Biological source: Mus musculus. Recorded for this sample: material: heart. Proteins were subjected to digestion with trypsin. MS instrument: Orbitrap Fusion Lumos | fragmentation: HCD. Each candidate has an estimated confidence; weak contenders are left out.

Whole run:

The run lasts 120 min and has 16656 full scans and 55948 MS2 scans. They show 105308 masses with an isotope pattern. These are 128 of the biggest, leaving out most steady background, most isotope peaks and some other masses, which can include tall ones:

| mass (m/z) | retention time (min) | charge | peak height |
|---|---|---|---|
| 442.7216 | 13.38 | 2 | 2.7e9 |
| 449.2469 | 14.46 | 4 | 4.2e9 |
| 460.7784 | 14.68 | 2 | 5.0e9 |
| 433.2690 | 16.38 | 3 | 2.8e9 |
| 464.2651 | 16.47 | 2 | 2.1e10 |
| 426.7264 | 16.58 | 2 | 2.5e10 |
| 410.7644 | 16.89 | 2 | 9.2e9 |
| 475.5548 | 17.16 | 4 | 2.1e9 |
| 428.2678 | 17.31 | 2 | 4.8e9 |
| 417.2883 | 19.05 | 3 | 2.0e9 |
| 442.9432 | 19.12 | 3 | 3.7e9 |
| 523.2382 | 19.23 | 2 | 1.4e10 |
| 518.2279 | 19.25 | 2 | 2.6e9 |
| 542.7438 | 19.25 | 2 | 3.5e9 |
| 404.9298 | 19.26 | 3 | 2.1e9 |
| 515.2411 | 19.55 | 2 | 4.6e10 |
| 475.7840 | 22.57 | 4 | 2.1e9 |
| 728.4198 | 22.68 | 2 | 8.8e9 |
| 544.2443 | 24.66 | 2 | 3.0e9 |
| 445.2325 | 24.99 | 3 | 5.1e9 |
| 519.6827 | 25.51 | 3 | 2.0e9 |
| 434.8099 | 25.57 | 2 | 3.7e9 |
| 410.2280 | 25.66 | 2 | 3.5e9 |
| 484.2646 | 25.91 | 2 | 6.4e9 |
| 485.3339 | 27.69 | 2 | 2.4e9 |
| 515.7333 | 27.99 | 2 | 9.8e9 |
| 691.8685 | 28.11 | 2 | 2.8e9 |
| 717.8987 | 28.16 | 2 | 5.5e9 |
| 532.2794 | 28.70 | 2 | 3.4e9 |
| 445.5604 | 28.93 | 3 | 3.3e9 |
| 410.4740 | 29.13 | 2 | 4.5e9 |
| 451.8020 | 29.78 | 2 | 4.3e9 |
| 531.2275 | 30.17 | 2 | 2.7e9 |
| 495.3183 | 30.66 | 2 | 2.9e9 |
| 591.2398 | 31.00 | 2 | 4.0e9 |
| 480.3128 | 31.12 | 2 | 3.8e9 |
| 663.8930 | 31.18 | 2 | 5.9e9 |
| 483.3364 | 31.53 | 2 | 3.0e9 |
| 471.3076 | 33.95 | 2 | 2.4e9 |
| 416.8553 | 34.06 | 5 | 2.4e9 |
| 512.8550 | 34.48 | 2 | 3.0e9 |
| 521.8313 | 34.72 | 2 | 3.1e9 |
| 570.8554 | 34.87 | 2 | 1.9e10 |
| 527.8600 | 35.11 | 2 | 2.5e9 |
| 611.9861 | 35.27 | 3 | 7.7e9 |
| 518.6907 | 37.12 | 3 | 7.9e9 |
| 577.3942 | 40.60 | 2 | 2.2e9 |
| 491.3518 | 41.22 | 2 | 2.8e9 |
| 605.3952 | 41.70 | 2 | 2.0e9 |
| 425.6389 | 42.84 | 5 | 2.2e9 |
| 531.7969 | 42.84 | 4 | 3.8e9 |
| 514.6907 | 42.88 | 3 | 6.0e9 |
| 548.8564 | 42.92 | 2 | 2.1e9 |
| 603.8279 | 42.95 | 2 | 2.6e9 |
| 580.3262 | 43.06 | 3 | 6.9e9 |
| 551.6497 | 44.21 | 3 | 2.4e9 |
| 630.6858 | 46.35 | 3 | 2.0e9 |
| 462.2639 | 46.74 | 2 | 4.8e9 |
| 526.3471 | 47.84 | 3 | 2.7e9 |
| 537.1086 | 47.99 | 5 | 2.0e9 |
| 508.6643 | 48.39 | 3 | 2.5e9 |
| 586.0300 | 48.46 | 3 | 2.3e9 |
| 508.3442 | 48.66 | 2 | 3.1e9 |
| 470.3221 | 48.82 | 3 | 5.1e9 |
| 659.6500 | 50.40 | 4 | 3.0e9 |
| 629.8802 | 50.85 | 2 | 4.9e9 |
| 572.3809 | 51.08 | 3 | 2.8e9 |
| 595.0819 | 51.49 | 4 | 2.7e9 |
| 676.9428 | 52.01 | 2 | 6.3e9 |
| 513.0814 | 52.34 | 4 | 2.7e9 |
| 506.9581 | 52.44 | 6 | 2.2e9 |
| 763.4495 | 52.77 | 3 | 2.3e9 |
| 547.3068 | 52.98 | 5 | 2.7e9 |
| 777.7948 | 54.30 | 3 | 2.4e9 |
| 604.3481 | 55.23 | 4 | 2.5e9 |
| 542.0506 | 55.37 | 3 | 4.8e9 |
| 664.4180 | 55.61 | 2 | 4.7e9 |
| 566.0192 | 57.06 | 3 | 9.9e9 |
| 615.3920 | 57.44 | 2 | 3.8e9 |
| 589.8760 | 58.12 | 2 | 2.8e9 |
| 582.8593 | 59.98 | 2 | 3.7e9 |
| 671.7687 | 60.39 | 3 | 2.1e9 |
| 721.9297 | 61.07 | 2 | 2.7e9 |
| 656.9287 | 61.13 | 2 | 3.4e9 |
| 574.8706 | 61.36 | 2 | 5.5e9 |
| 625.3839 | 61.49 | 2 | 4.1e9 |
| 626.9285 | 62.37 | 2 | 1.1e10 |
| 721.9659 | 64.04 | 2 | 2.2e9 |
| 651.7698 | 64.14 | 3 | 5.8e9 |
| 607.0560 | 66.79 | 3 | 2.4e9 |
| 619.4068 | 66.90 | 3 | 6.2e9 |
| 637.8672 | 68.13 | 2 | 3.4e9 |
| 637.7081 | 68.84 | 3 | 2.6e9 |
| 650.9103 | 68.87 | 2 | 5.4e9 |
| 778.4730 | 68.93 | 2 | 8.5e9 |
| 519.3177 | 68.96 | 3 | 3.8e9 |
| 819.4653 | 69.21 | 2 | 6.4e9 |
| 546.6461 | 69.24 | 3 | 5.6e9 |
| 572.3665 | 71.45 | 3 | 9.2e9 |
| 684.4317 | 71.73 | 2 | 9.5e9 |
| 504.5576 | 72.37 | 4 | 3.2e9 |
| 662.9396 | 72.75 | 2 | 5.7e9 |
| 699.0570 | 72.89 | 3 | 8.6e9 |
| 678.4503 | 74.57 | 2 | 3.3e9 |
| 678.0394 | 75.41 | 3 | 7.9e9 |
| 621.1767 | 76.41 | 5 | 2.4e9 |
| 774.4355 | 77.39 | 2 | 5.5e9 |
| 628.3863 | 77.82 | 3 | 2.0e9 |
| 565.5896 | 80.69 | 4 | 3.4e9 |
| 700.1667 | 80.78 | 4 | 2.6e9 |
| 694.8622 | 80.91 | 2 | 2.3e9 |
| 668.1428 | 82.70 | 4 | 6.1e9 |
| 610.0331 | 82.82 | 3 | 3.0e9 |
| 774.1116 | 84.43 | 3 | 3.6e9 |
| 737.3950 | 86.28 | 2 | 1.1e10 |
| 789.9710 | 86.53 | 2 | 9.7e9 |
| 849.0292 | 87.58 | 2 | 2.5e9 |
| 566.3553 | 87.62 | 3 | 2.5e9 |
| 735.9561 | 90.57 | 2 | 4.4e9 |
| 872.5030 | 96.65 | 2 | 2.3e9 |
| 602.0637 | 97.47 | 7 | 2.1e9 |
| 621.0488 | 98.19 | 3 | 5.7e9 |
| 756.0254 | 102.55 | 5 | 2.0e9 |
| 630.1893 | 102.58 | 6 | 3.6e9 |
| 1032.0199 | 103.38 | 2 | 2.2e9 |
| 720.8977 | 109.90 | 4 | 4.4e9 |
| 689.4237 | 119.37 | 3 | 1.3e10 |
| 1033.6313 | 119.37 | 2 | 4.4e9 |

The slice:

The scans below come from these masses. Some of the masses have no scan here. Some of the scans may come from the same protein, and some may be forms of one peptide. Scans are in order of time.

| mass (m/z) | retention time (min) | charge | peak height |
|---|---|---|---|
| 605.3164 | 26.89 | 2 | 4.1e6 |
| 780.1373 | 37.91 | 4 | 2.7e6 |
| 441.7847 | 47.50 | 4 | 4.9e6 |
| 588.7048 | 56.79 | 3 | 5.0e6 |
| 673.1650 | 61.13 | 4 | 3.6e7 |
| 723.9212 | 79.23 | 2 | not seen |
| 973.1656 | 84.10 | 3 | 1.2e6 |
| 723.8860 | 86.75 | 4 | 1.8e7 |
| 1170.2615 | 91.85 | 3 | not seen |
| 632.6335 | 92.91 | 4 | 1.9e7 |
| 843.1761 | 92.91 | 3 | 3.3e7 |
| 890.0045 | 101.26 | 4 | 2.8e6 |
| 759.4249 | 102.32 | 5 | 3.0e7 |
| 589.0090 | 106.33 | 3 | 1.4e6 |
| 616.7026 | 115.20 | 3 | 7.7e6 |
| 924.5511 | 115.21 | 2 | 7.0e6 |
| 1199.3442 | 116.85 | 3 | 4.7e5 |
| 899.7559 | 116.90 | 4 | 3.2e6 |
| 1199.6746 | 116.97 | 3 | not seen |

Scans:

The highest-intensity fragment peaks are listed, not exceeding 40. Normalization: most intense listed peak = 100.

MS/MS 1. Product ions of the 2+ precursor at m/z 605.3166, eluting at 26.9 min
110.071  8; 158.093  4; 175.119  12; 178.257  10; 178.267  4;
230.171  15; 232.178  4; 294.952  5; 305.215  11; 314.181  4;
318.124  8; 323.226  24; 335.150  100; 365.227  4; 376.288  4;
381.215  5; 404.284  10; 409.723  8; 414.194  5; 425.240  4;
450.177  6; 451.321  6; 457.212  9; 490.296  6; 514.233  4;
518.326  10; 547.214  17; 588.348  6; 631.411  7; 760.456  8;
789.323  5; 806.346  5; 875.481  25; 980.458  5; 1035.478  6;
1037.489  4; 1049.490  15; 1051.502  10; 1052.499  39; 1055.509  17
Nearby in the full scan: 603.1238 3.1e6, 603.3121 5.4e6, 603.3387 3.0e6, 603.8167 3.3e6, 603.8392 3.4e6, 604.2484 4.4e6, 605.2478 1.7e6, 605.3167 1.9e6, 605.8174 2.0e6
Interpreted peaks:
m/z 175.119: y1
m/z 335.150: y2
m/z 450.177: y3
m/z 806.346: y6
m/z 404.284: b1
m/z 518.326: b2
m/z 631.411: b3
m/z 760.456: b4
m/z 875.481: b5
m/z 158.093: y1-NH3
m/z 318.124: y2-NH3
m/z 789.323: y6-NH3
m/z 376.288: a1
m/z 305.215: tag ion
Possible peptides:
  (tmtpro)-VNLEDC(cam)R: 0.99
From: Interferon-induced 35 kDa protein homolog (Ifi35, Q9D8C4)

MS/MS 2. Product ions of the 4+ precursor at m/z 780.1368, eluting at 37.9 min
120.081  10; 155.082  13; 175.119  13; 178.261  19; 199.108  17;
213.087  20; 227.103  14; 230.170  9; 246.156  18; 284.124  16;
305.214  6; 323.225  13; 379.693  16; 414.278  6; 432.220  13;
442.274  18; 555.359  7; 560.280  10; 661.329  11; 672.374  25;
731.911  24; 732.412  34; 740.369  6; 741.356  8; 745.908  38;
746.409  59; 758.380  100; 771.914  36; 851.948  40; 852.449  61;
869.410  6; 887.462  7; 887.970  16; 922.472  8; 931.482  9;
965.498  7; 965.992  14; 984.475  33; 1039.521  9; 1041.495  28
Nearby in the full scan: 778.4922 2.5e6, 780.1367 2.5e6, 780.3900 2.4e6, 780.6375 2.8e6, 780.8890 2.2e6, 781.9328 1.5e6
Interpreted peaks:
m/z 175.119: y1
m/z 246.156: y2
m/z 432.220: y4
m/z 560.280: y5
m/z 661.329: y6
m/z 758.380: y7
m/z 379.693: y7^2
m/z 984.475: y9
m/z 1041.495: y10
m/z 442.274: b1
m/z 555.359: b2
m/z 672.374: b9^2
m/z 745.908: b10^2
m/z 851.948: b12^2
m/z 887.462: b13^2
m/z 740.369: y7-H2O
m/z 741.356: y7-NH3
m/z 869.410: y8-H2O
m/z 922.472: b14-NH3^2
m/z 965.498: b15-H2O^2
m/z 965.992: b15-NH3^2
m/z 414.278: a1
m/z 155.082: internal-GP
m/z 199.108: internal-PT
m/z 213.087: internal-PD
m/z 227.103: internal-PE
m/z 284.124: internal-PDA
m/z 120.081: imm(F)
m/z 305.214: tag ion
m/z 746.409: b10^2 M+1
m/z 852.449: b12^2 M+1
Possible peptides:
  (tmtpro)-HIVERPYSGFPDASSEGPEPTQGEAR: 0.99
From: Caveolae-associated protein 1 (Cavin1, O54724)

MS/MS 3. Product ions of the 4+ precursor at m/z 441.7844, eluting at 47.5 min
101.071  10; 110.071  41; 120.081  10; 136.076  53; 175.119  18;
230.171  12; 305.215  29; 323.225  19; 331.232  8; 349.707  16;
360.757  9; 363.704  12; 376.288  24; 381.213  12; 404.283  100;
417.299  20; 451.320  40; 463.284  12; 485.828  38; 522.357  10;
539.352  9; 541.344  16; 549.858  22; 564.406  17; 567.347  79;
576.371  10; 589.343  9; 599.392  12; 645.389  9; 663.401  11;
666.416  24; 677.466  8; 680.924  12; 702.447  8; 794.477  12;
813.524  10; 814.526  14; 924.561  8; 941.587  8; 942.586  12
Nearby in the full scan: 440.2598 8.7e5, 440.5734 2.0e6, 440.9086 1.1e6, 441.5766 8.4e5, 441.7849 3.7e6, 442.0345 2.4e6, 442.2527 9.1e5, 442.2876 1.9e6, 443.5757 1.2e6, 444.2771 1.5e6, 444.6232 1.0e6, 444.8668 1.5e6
Interpreted peaks:
m/z 175.119: y1
m/z 360.757: y3^2
m/z 417.299: y4^2
m/z 485.828: y5^2
m/z 549.858: y6^2
m/z 599.392: y7^2
m/z 680.924: y8^2
m/z 404.283: b1
m/z 567.347: b2
m/z 666.416: b3
m/z 794.477: b4
m/z 541.344: y6-NH3^2
m/z 376.288: a1
m/z 539.352: a2
m/z 101.071: imm(Q)
m/z 110.071: imm(H)
m/z 136.076: imm(Y)
m/z 305.215: tag ion
Possible peptides:
  (tmtpro)-VYVQHLLK(tmtpro)R: 0.99
From: NADPH--cytochrome P450 reductase (Por, P37040)

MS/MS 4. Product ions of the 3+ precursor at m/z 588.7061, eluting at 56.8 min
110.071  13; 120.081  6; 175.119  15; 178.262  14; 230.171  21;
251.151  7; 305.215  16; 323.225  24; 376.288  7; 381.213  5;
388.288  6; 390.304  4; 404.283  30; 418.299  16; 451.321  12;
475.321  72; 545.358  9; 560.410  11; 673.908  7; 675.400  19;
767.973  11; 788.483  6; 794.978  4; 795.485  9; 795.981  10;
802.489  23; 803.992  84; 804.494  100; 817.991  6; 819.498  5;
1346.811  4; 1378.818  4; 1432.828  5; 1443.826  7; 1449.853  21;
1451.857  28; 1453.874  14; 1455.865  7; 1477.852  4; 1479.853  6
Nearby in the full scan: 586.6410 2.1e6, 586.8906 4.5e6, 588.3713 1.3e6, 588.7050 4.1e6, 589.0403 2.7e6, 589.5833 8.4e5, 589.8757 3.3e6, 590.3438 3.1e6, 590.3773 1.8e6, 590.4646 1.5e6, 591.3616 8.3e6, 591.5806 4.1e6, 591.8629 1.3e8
Interpreted peaks:
m/z 175.119: y1
m/z 545.358: y6^2
m/z 1346.811: y8
m/z 673.908: y8^2
m/z 418.299: b1
m/z 675.400: b3
m/z 788.483: b4
m/z 390.304: a1
m/z 305.215: tag ion
Possible peptides:
  (tmtpro)-LQELQQLK(tmtpro)R: 0.90
From: Interferon-induced 35 kDa protein homolog (Ifi35, Q9D8C4)

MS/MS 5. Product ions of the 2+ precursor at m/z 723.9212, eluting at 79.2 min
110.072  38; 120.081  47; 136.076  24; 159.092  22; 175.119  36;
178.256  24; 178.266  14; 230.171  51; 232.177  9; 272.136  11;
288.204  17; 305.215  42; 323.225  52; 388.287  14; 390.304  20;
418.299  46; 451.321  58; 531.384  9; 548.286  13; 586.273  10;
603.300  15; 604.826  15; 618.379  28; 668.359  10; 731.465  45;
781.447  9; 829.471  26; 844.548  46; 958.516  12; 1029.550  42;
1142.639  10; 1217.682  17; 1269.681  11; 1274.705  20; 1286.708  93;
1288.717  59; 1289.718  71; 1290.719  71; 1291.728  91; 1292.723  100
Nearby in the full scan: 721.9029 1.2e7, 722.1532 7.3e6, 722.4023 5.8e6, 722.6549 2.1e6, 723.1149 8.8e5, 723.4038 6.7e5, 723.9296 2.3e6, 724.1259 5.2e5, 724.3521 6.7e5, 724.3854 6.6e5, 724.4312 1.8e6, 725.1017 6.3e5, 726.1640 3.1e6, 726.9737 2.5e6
Interpreted peaks:
m/z 175.119: y1
m/z 603.300: y4
m/z 829.471: y6
m/z 958.516: y7
m/z 1029.550: y8
m/z 418.299: b1
m/z 618.379: b3
m/z 731.465: b4
m/z 844.548: b5
m/z 272.136: y2-NH3
m/z 586.273: y4-NH3
m/z 390.304: a1
m/z 159.092: imm(W)
m/z 305.215: tag ion
Possible peptides:
  (tmtpro)-LAEIIWQNR: 0.99
From: Signal transducer and activator of transcription 5B (Stat5b, P42232) (or a close relative)

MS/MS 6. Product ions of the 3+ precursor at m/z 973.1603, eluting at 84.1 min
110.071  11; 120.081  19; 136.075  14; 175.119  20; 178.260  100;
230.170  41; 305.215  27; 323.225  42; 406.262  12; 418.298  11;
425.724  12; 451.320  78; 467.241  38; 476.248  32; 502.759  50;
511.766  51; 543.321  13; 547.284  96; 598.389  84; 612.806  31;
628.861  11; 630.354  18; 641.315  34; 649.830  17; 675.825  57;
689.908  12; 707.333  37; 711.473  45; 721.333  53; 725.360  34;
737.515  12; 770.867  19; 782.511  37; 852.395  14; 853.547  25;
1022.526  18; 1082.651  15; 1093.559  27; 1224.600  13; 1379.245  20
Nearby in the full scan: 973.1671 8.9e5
Interpreted peaks:
m/z 451.320: y1
m/z 598.389: y2
m/z 711.473: y3
m/z 782.511: y4
m/z 853.547: y5
m/z 1082.651: y8
m/z 406.262: b1
m/z 543.321: b2
m/z 630.354: b3
m/z 425.724: b5^2
m/z 476.248: b6^2
m/z 1022.526: b7
m/z 511.766: b7^2
m/z 1093.559: b8
m/z 547.284: b8^2
m/z 1224.600: b9
m/z 612.806: b9^2
m/z 641.315: b10^2
m/z 721.333: b11^2
m/z 770.867: b12^2
m/z 852.395: b13^2
m/z 467.241: b6-H2O^2
m/z 502.759: b7-H2O^2
m/z 110.071: imm(H)
m/z 120.081: imm(F)
m/z 136.075: imm(Y)
m/z 305.215: tag ion
Possible peptides:
  (tmtpro)-THSYGTAAMGC(cam)VYMGTAAALFK(tmtpro) with an M+1 precursor: 0.99
From: NADH dehydrogenase [ubiquinone] 1 alpha subcomplex subunit 11 (Ndufa11, Q9D8B4)

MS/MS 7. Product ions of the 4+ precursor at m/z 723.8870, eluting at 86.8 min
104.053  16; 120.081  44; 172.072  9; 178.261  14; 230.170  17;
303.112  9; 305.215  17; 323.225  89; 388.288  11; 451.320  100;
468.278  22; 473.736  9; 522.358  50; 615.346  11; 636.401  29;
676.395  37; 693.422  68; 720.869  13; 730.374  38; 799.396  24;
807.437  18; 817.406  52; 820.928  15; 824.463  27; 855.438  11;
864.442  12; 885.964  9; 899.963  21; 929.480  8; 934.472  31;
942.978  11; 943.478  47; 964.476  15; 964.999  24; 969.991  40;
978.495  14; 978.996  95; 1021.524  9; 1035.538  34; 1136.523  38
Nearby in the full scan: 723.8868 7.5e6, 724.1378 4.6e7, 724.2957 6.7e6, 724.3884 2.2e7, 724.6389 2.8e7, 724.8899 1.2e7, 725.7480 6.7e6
Interpreted peaks: -
Possible peptides: unidentified

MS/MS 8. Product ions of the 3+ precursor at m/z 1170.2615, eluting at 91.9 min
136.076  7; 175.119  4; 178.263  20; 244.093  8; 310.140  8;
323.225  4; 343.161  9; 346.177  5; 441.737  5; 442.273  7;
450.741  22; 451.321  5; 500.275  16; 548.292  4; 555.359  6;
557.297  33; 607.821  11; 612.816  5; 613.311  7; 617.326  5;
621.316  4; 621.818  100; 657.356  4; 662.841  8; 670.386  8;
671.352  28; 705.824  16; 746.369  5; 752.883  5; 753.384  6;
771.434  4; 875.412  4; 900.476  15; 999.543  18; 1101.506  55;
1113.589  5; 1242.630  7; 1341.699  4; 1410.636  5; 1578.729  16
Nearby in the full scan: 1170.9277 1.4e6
Interpreted peaks:
m/z 175.119: y1
m/z 617.326: y5
m/z 746.369: y6
m/z 875.412: y7
m/z 1101.506: y9
m/z 1410.636: y12
m/z 705.824: y12^2
m/z 1578.729: y14
m/z 442.273: b1
m/z 555.359: b2
m/z 670.386: b3
m/z 771.434: b4
m/z 900.476: b5
m/z 450.741: b5^2
m/z 999.543: b6
m/z 500.275: b6^2
m/z 1113.589: b7
m/z 557.297: b7^2
m/z 1242.630: b8
m/z 621.818: b8^2
m/z 1341.699: b9
m/z 671.352: b9^2
m/z 752.883: b10^2
m/z 441.737: b5-H2O^2
m/z 548.292: b7-H2O^2
m/z 612.816: b8-H2O^2
m/z 613.311: b8-NH3^2
m/z 662.841: b9-NH3^2
m/z 244.093: internal-NE
m/z 310.140: internal-PPD
m/z 343.161: internal-EVN
m/z 136.076: imm(Y)
m/z 753.384: b10^2 M+1
Possible peptides:
  (tmtpro)-HLDTEVNEVYISLLPAPPDPEEEEEIAR: 0.99
From: Heat shock protein beta-2 (Hspb2, Q99PR8)

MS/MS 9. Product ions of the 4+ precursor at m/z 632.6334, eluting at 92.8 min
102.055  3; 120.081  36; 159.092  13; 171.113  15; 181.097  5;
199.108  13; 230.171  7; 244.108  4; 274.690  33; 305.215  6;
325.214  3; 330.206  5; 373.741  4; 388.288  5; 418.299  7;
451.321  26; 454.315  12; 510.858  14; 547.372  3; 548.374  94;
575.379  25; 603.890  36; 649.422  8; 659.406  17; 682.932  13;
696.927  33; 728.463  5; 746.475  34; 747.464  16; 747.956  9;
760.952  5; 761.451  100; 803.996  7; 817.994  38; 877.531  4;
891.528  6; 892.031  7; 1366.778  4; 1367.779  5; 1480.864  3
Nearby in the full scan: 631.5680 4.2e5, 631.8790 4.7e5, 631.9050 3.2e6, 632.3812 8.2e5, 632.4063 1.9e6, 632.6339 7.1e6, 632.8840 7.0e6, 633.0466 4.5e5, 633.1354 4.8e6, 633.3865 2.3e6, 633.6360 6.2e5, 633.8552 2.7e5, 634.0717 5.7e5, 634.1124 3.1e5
Interpreted peaks:
m/z 451.321: y1
m/z 548.374: y2
m/z 274.690: y2^2
m/z 649.422: y3
m/z 325.214: y3^2
m/z 746.475: y4
m/z 373.741: y4^2
m/z 418.299: b1
m/z 454.315: b3^2
m/z 510.858: b4^2
m/z 575.379: b5^2
m/z 603.890: b6^2
m/z 696.927: b7^2
m/z 761.451: b8^2
m/z 817.994: b9^2
m/z 891.528: b10^2
m/z 728.463: y4-H2O
m/z 171.113: internal-PT-CO
m/z 181.097: internal-PT-H2O
m/z 199.108: internal-PT
m/z 244.108: internal-GW
m/z 102.055: imm(E)
m/z 120.081: imm(F)
m/z 159.092: imm(W)
m/z 305.215: tag ion
m/z 892.031: b10^2 M+1
Possible peptides:
  (tmtpro)-IGK(tmtpro)LEGWELFPTPK(tmtpro): 0.99
From: NADH dehydrogenase [ubiquinone] 1 alpha subcomplex subunit 11 (Ndufa11, Q9D8B4)

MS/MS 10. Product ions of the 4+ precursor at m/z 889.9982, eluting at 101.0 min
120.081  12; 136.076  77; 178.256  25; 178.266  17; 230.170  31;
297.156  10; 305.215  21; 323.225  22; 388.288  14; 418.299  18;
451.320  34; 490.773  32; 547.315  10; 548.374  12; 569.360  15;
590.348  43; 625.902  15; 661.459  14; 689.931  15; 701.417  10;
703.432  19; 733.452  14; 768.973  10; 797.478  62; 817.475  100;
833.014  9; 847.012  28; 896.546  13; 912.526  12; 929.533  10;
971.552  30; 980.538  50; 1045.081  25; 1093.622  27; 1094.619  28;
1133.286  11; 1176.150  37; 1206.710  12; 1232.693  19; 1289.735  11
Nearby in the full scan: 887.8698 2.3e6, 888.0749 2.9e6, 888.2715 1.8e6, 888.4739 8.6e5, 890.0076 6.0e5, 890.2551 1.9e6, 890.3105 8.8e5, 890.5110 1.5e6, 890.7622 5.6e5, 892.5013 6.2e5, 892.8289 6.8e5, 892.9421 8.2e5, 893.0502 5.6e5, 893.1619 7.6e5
Interpreted peaks:
m/z 451.320: y1
m/z 701.417: y3
m/z 929.533: y5
m/z 971.552: y11^2
m/z 1045.081: y12^2
m/z 1094.619: y13^2
m/z 1176.150: y14^2
m/z 1232.693: y15^2
m/z 418.299: b1
m/z 590.348: b3
m/z 703.432: b4
m/z 817.475: b5
m/z 980.538: b6
m/z 1093.622: b7
m/z 1206.710: b8
m/z 120.081: imm(F)
m/z 136.076: imm(Y)
m/z 305.215: tag ion
Possible peptides:
  (tmtpro)-LGDLNYLIYVFPDRPK(tmtpro)DEVYSK(tmtpro): 0.90
From: Signal transducer and activator of transcription 5B (Stat5b, P42232)

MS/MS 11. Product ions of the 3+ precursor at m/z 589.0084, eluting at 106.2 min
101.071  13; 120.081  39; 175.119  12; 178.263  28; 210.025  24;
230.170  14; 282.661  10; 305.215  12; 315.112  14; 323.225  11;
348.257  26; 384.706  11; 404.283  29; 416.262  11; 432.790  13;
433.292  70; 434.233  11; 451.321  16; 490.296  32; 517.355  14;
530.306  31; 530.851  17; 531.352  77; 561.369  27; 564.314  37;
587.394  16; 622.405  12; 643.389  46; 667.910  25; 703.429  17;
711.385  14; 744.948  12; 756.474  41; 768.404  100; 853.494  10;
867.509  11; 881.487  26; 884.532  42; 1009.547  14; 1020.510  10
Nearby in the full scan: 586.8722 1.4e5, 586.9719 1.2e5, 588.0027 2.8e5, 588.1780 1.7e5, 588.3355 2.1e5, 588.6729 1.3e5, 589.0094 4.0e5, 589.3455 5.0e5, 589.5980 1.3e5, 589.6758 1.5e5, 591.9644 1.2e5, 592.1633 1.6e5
Interpreted peaks:
m/z 175.119: y1
m/z 416.262: y4
m/z 530.306: y5
m/z 643.389: y6
m/z 756.474: y7
m/z 884.532: y8
m/z 404.283: b1
m/z 564.314: b2
m/z 711.385: b3
m/z 768.404: b4
m/z 881.487: b5
m/z 1009.547: b6
m/z 867.509: y8-NH3
m/z 853.494: a5
m/z 101.071: imm(Q)
m/z 120.081: imm(F)
m/z 305.215: tag ion
Possible peptides:
  (tmtpro)-VC(cam)FGIQLLNAVAR: 0.99
From: Monoglyceride lipase (Mgll, O35678)

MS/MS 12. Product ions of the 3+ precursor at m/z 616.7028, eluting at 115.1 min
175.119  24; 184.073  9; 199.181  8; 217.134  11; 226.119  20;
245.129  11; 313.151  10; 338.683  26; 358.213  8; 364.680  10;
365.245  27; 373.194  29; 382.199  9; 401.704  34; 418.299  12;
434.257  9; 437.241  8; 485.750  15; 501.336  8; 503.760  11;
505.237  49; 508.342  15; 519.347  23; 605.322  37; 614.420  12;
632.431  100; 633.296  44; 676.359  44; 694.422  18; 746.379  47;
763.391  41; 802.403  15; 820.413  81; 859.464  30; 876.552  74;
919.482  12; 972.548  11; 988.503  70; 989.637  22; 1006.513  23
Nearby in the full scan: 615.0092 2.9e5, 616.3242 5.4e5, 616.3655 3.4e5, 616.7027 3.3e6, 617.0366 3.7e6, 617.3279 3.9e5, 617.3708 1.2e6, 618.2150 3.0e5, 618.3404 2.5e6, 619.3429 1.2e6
Interpreted peaks:
m/z 175.119: y1
m/z 505.237: y5
m/z 633.296: y6
m/z 746.379: y7
m/z 859.464: y8
m/z 972.548: y9
m/z 418.299: b1
m/z 519.347: b2
m/z 632.431: b3
m/z 876.552: b5
m/z 989.637: b6
m/z 501.336: b2-H2O
m/z 614.420: b3-H2O
m/z 217.134: internal-PF-CO
m/z 245.129: internal-PF
m/z 358.213: internal-LPF
Possible peptides:
  (tmtpro)-LTLPFLLLQGSADR: 0.99
From: Monoglyceride lipase (Mgll, O35678)

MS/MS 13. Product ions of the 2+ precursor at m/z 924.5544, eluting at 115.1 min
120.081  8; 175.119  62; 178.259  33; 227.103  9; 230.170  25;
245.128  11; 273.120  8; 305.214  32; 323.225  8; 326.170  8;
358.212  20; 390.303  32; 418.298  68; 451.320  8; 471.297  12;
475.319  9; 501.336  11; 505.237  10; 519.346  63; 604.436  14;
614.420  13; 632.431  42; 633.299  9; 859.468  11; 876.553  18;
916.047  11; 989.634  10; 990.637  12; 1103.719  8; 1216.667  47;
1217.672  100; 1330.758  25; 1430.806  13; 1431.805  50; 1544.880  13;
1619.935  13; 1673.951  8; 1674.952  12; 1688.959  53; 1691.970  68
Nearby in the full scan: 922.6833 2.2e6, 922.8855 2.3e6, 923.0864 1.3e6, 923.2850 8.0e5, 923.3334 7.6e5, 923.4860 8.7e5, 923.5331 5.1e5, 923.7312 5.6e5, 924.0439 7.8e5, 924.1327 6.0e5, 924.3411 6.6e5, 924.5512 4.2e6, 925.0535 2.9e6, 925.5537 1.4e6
The same neutral mass as scan 12, in a different charge state and at about the same time. Recurring here: that scan's b2, b3, b5, b6, y1, y5, y6 and y8.
Interpreted peaks:
m/z 175.119: y1
m/z 505.237: y5
m/z 633.299: y6
m/z 859.468: y8
m/z 1216.667: y11
m/z 1430.806: y13
m/z 418.298: b1
m/z 519.346: b2
m/z 632.431: b3
m/z 876.553: b5
m/z 989.634: b6
m/z 273.120: y2-NH3
m/z 501.336: b2-H2O
m/z 614.420: b3-H2O
m/z 390.303: a1
m/z 604.436: a3
m/z 245.128: internal-PF
m/z 358.212: internal-LPF
m/z 471.297: internal-LPFL
m/z 120.081: imm(F)
m/z 305.214: tag ion
m/z 990.637: b6 M+1
Possible peptides:
  (tmtpro)-LTLPFLLLQGSADR: 0.99
From: Monoglyceride lipase (Mgll, O35678)

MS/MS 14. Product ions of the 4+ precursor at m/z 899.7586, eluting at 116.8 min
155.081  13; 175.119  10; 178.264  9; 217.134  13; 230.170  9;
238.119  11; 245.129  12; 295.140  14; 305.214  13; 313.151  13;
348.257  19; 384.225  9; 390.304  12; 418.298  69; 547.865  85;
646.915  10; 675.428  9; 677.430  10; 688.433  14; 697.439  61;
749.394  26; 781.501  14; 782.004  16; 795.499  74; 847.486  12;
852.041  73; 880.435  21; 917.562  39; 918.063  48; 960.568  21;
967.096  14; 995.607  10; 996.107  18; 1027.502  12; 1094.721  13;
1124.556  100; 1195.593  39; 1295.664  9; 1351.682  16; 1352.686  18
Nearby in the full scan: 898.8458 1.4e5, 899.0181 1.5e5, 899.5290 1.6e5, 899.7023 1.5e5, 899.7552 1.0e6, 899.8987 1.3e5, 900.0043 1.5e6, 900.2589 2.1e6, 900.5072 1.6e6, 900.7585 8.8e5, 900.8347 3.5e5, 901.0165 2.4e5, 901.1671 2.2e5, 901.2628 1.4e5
Interpreted peaks:
m/z 175.119: y1
m/z 749.394: y6
m/z 880.435: y7
m/z 1027.502: y8
m/z 1124.556: y9
m/z 1195.593: y10
m/z 1351.682: y12
m/z 418.298: b1
m/z 1094.721: b4
m/z 547.865: b4^2
m/z 646.915: b6^2
m/z 697.439: b7^2
m/z 795.499: b9^2
m/z 852.041: b10^2
m/z 917.562: b11^2
m/z 967.096: b12^2
m/z 995.607: b13^2
m/z 688.433: b7-H2O^2
m/z 390.304: a1
m/z 155.081: internal-GP
m/z 217.134: internal-PF-CO
m/z 245.129: internal-PF
m/z 313.151: internal-GPGT
m/z 677.430: internal-PFK(tmtpro)
m/z 305.214: tag ion
m/z 918.063: b11^2 M+1
m/z 996.107: b13^2 M+1
m/z 1352.686: y12 M+1
Possible peptides:
  (tmtpro)-LPFK(tmtpro)PTTPVIMVGPGTGVAPFMGFIQER: 0.99
From: NADPH--cytochrome P450 reductase (Por, P37040)

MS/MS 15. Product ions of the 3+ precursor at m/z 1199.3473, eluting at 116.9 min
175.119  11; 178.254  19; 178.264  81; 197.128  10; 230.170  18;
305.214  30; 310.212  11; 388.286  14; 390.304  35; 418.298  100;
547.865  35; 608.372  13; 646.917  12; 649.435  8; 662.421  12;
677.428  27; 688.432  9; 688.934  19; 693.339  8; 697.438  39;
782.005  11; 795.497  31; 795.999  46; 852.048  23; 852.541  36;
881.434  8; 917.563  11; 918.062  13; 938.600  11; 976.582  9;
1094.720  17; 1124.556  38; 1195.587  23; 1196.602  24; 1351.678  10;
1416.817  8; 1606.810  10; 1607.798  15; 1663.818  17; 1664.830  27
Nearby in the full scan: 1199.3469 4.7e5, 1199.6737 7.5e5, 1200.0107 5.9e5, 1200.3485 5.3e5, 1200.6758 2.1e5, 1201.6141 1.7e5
The same neutral mass as scan 14, in a different charge state and at about the same time. Recurring here: scan 14's b7^2, b9^2, b10^2, b11^2, y1, y9, y10 and y12.
Interpreted peaks:
m/z 175.119: y1
m/z 1124.556: y9
m/z 1195.587: y10
m/z 1351.678: y12
m/z 1606.810: y15
m/z 1663.818: y16
m/z 418.298: b1
m/z 662.421: b3
m/z 1094.720: b4
m/z 547.865: b4^2
m/z 646.917: b6^2
m/z 697.438: b7^2
m/z 795.497: b9^2
m/z 852.048: b10^2
m/z 917.563: b11^2
m/z 688.432: b7-H2O^2
m/z 688.934: b7-NH3^2
m/z 390.304: a1
m/z 197.128: internal-PV
m/z 310.212: internal-PVI
m/z 677.428: internal-PFK(tmtpro)
m/z 693.339: internal-PFMGFI
m/z 976.582: internal-PFK(tmtpro)PTT
m/z 305.214: tag ion
m/z 795.999: b9^2 M+1
m/z 918.062: b11^2 M+1
m/z 1664.830: y16 M+1
Possible peptides:
  (tmtpro)-LPFK(tmtpro)PTTPVIMVGPGTGVAPFMGFIQER: 0.90
From: NADPH--cytochrome P450 reductase (Por, P37040)

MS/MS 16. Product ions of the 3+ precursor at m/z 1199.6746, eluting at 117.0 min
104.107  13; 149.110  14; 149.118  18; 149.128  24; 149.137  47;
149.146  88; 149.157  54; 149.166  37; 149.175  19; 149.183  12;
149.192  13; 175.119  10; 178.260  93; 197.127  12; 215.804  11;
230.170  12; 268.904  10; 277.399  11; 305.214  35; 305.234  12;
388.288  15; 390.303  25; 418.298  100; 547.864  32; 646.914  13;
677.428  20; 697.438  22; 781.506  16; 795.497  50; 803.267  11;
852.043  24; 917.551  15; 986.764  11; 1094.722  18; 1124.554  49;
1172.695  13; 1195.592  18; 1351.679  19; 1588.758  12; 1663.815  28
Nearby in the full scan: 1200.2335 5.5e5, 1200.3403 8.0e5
Interpreted peaks:
m/z 175.119: y1
m/z 1124.554: y9
m/z 1195.592: y10
m/z 1351.679: y12
m/z 1663.815: y16
m/z 418.298: b1
m/z 1094.722: b4
m/z 547.864: b4^2
m/z 646.914: b6^2
m/z 697.438: b7^2
m/z 795.497: b9^2
m/z 852.043: b10^2
m/z 390.303: a1
m/z 197.127: internal-PV
m/z 677.428: internal-PFK(tmtpro)
m/z 305.214: tag ion
Possible peptides:
  (tmtpro)-LPFK(tmtpro)PTTPVIMVGPGTGVAPFMGFIQER with an M+1 precursor: 0.90
From: NADPH--cytochrome P450 reductase (Por, P37040)

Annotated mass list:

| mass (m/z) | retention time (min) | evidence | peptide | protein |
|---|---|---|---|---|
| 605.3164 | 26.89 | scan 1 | (tmtpro)-VNLEDC(cam)R | Ifi35 |
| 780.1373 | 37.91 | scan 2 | (tmtpro)-HIVERPYSGFPDASSEGPEPTQGEAR | Cavin1 |
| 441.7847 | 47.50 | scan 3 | (tmtpro)-VYVQHLLK(tmtpro)R | Por |
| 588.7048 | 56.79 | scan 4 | (tmtpro)-LQELQQLK(tmtpro)R | Ifi35 |
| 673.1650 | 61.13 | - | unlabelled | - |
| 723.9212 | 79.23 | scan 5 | (tmtpro)-LAEIIWQNR | Stat5b (or a close relative) |
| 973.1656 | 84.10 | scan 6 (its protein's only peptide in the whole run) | (tmtpro)-THSYGTAAMGC(cam)VYMGTAAALFK(tmtpro) with an M+1 precursor | Ndufa11 (rests on one peptide) |
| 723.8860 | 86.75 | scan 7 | unlabelled | - |
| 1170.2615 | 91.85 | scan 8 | (tmtpro)-HLDTEVNEVYISLLPAPPDPEEEEEIAR | Hspb2 |
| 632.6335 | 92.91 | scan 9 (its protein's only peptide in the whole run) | (tmtpro)-IGK(tmtpro)LEGWELFPTPK(tmtpro) | Ndufa11 (rests on one peptide) |
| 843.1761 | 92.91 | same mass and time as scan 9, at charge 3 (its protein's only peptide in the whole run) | (tmtpro)-IGK(tmtpro)LEGWELFPTPK(tmtpro) | Ndufa11 (rests on one peptide) |
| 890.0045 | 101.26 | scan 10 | (tmtpro)-LGDLNYLIYVFPDRPK(tmtpro)DEVYSK(tmtpro) | Stat5b |
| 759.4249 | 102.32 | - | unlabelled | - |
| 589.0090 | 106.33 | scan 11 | (tmtpro)-VC(cam)FGIQLLNAVAR | Mgll |
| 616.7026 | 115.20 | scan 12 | (tmtpro)-LTLPFLLLQGSADR | Mgll |
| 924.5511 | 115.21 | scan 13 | (tmtpro)-LTLPFLLLQGSADR | Mgll |
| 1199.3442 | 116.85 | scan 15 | (tmtpro)-LPFK(tmtpro)PTTPVIMVGPGTGVAPFMGFIQER | Por |
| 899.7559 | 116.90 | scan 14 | (tmtpro)-LPFK(tmtpro)PTTPVIMVGPGTGVAPFMGFIQER | Por |
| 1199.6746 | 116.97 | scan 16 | (tmtpro)-LPFK(tmtpro)PTTPVIMVGPGTGVAPFMGFIQER with an M+1 precursor | Por |

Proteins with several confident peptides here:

- Scans 1 and 4: 2 peptides of Interferon-induced 35 kDa protein homolog (Ifi35, Q9D8C4). These scans cover residues 23-31 and 102-108 of its 286 residues.
- Scans 3, 14, 15 and 16: 2 peptides of NADPH--cytochrome P450 reductase (Por, P37040). These scans cover residues 520-547 and 603-611 of its 678 residues.
- Scans 5 and 10: 2 peptides of Signal transducer and activator of transcription 5B (Stat5b, P42232). These scans cover residues 282-290 and 660-681 of its 786 residues. 1 of the peptides could also come from a close relative.
- Scans 6 and 9: 2 peptides of NADH dehydrogenase [ubiquinone] 1 alpha subcomplex subunit 11 (Ndufa11, Q9D8B4). These scans cover residues 105-140 of its 141 residues.
- Scans 11, 12 and 13: 2 peptides of Monoglyceride lipase (Mgll, O35678). These scans cover residues 207-219 and 227-240 of its 303 residues.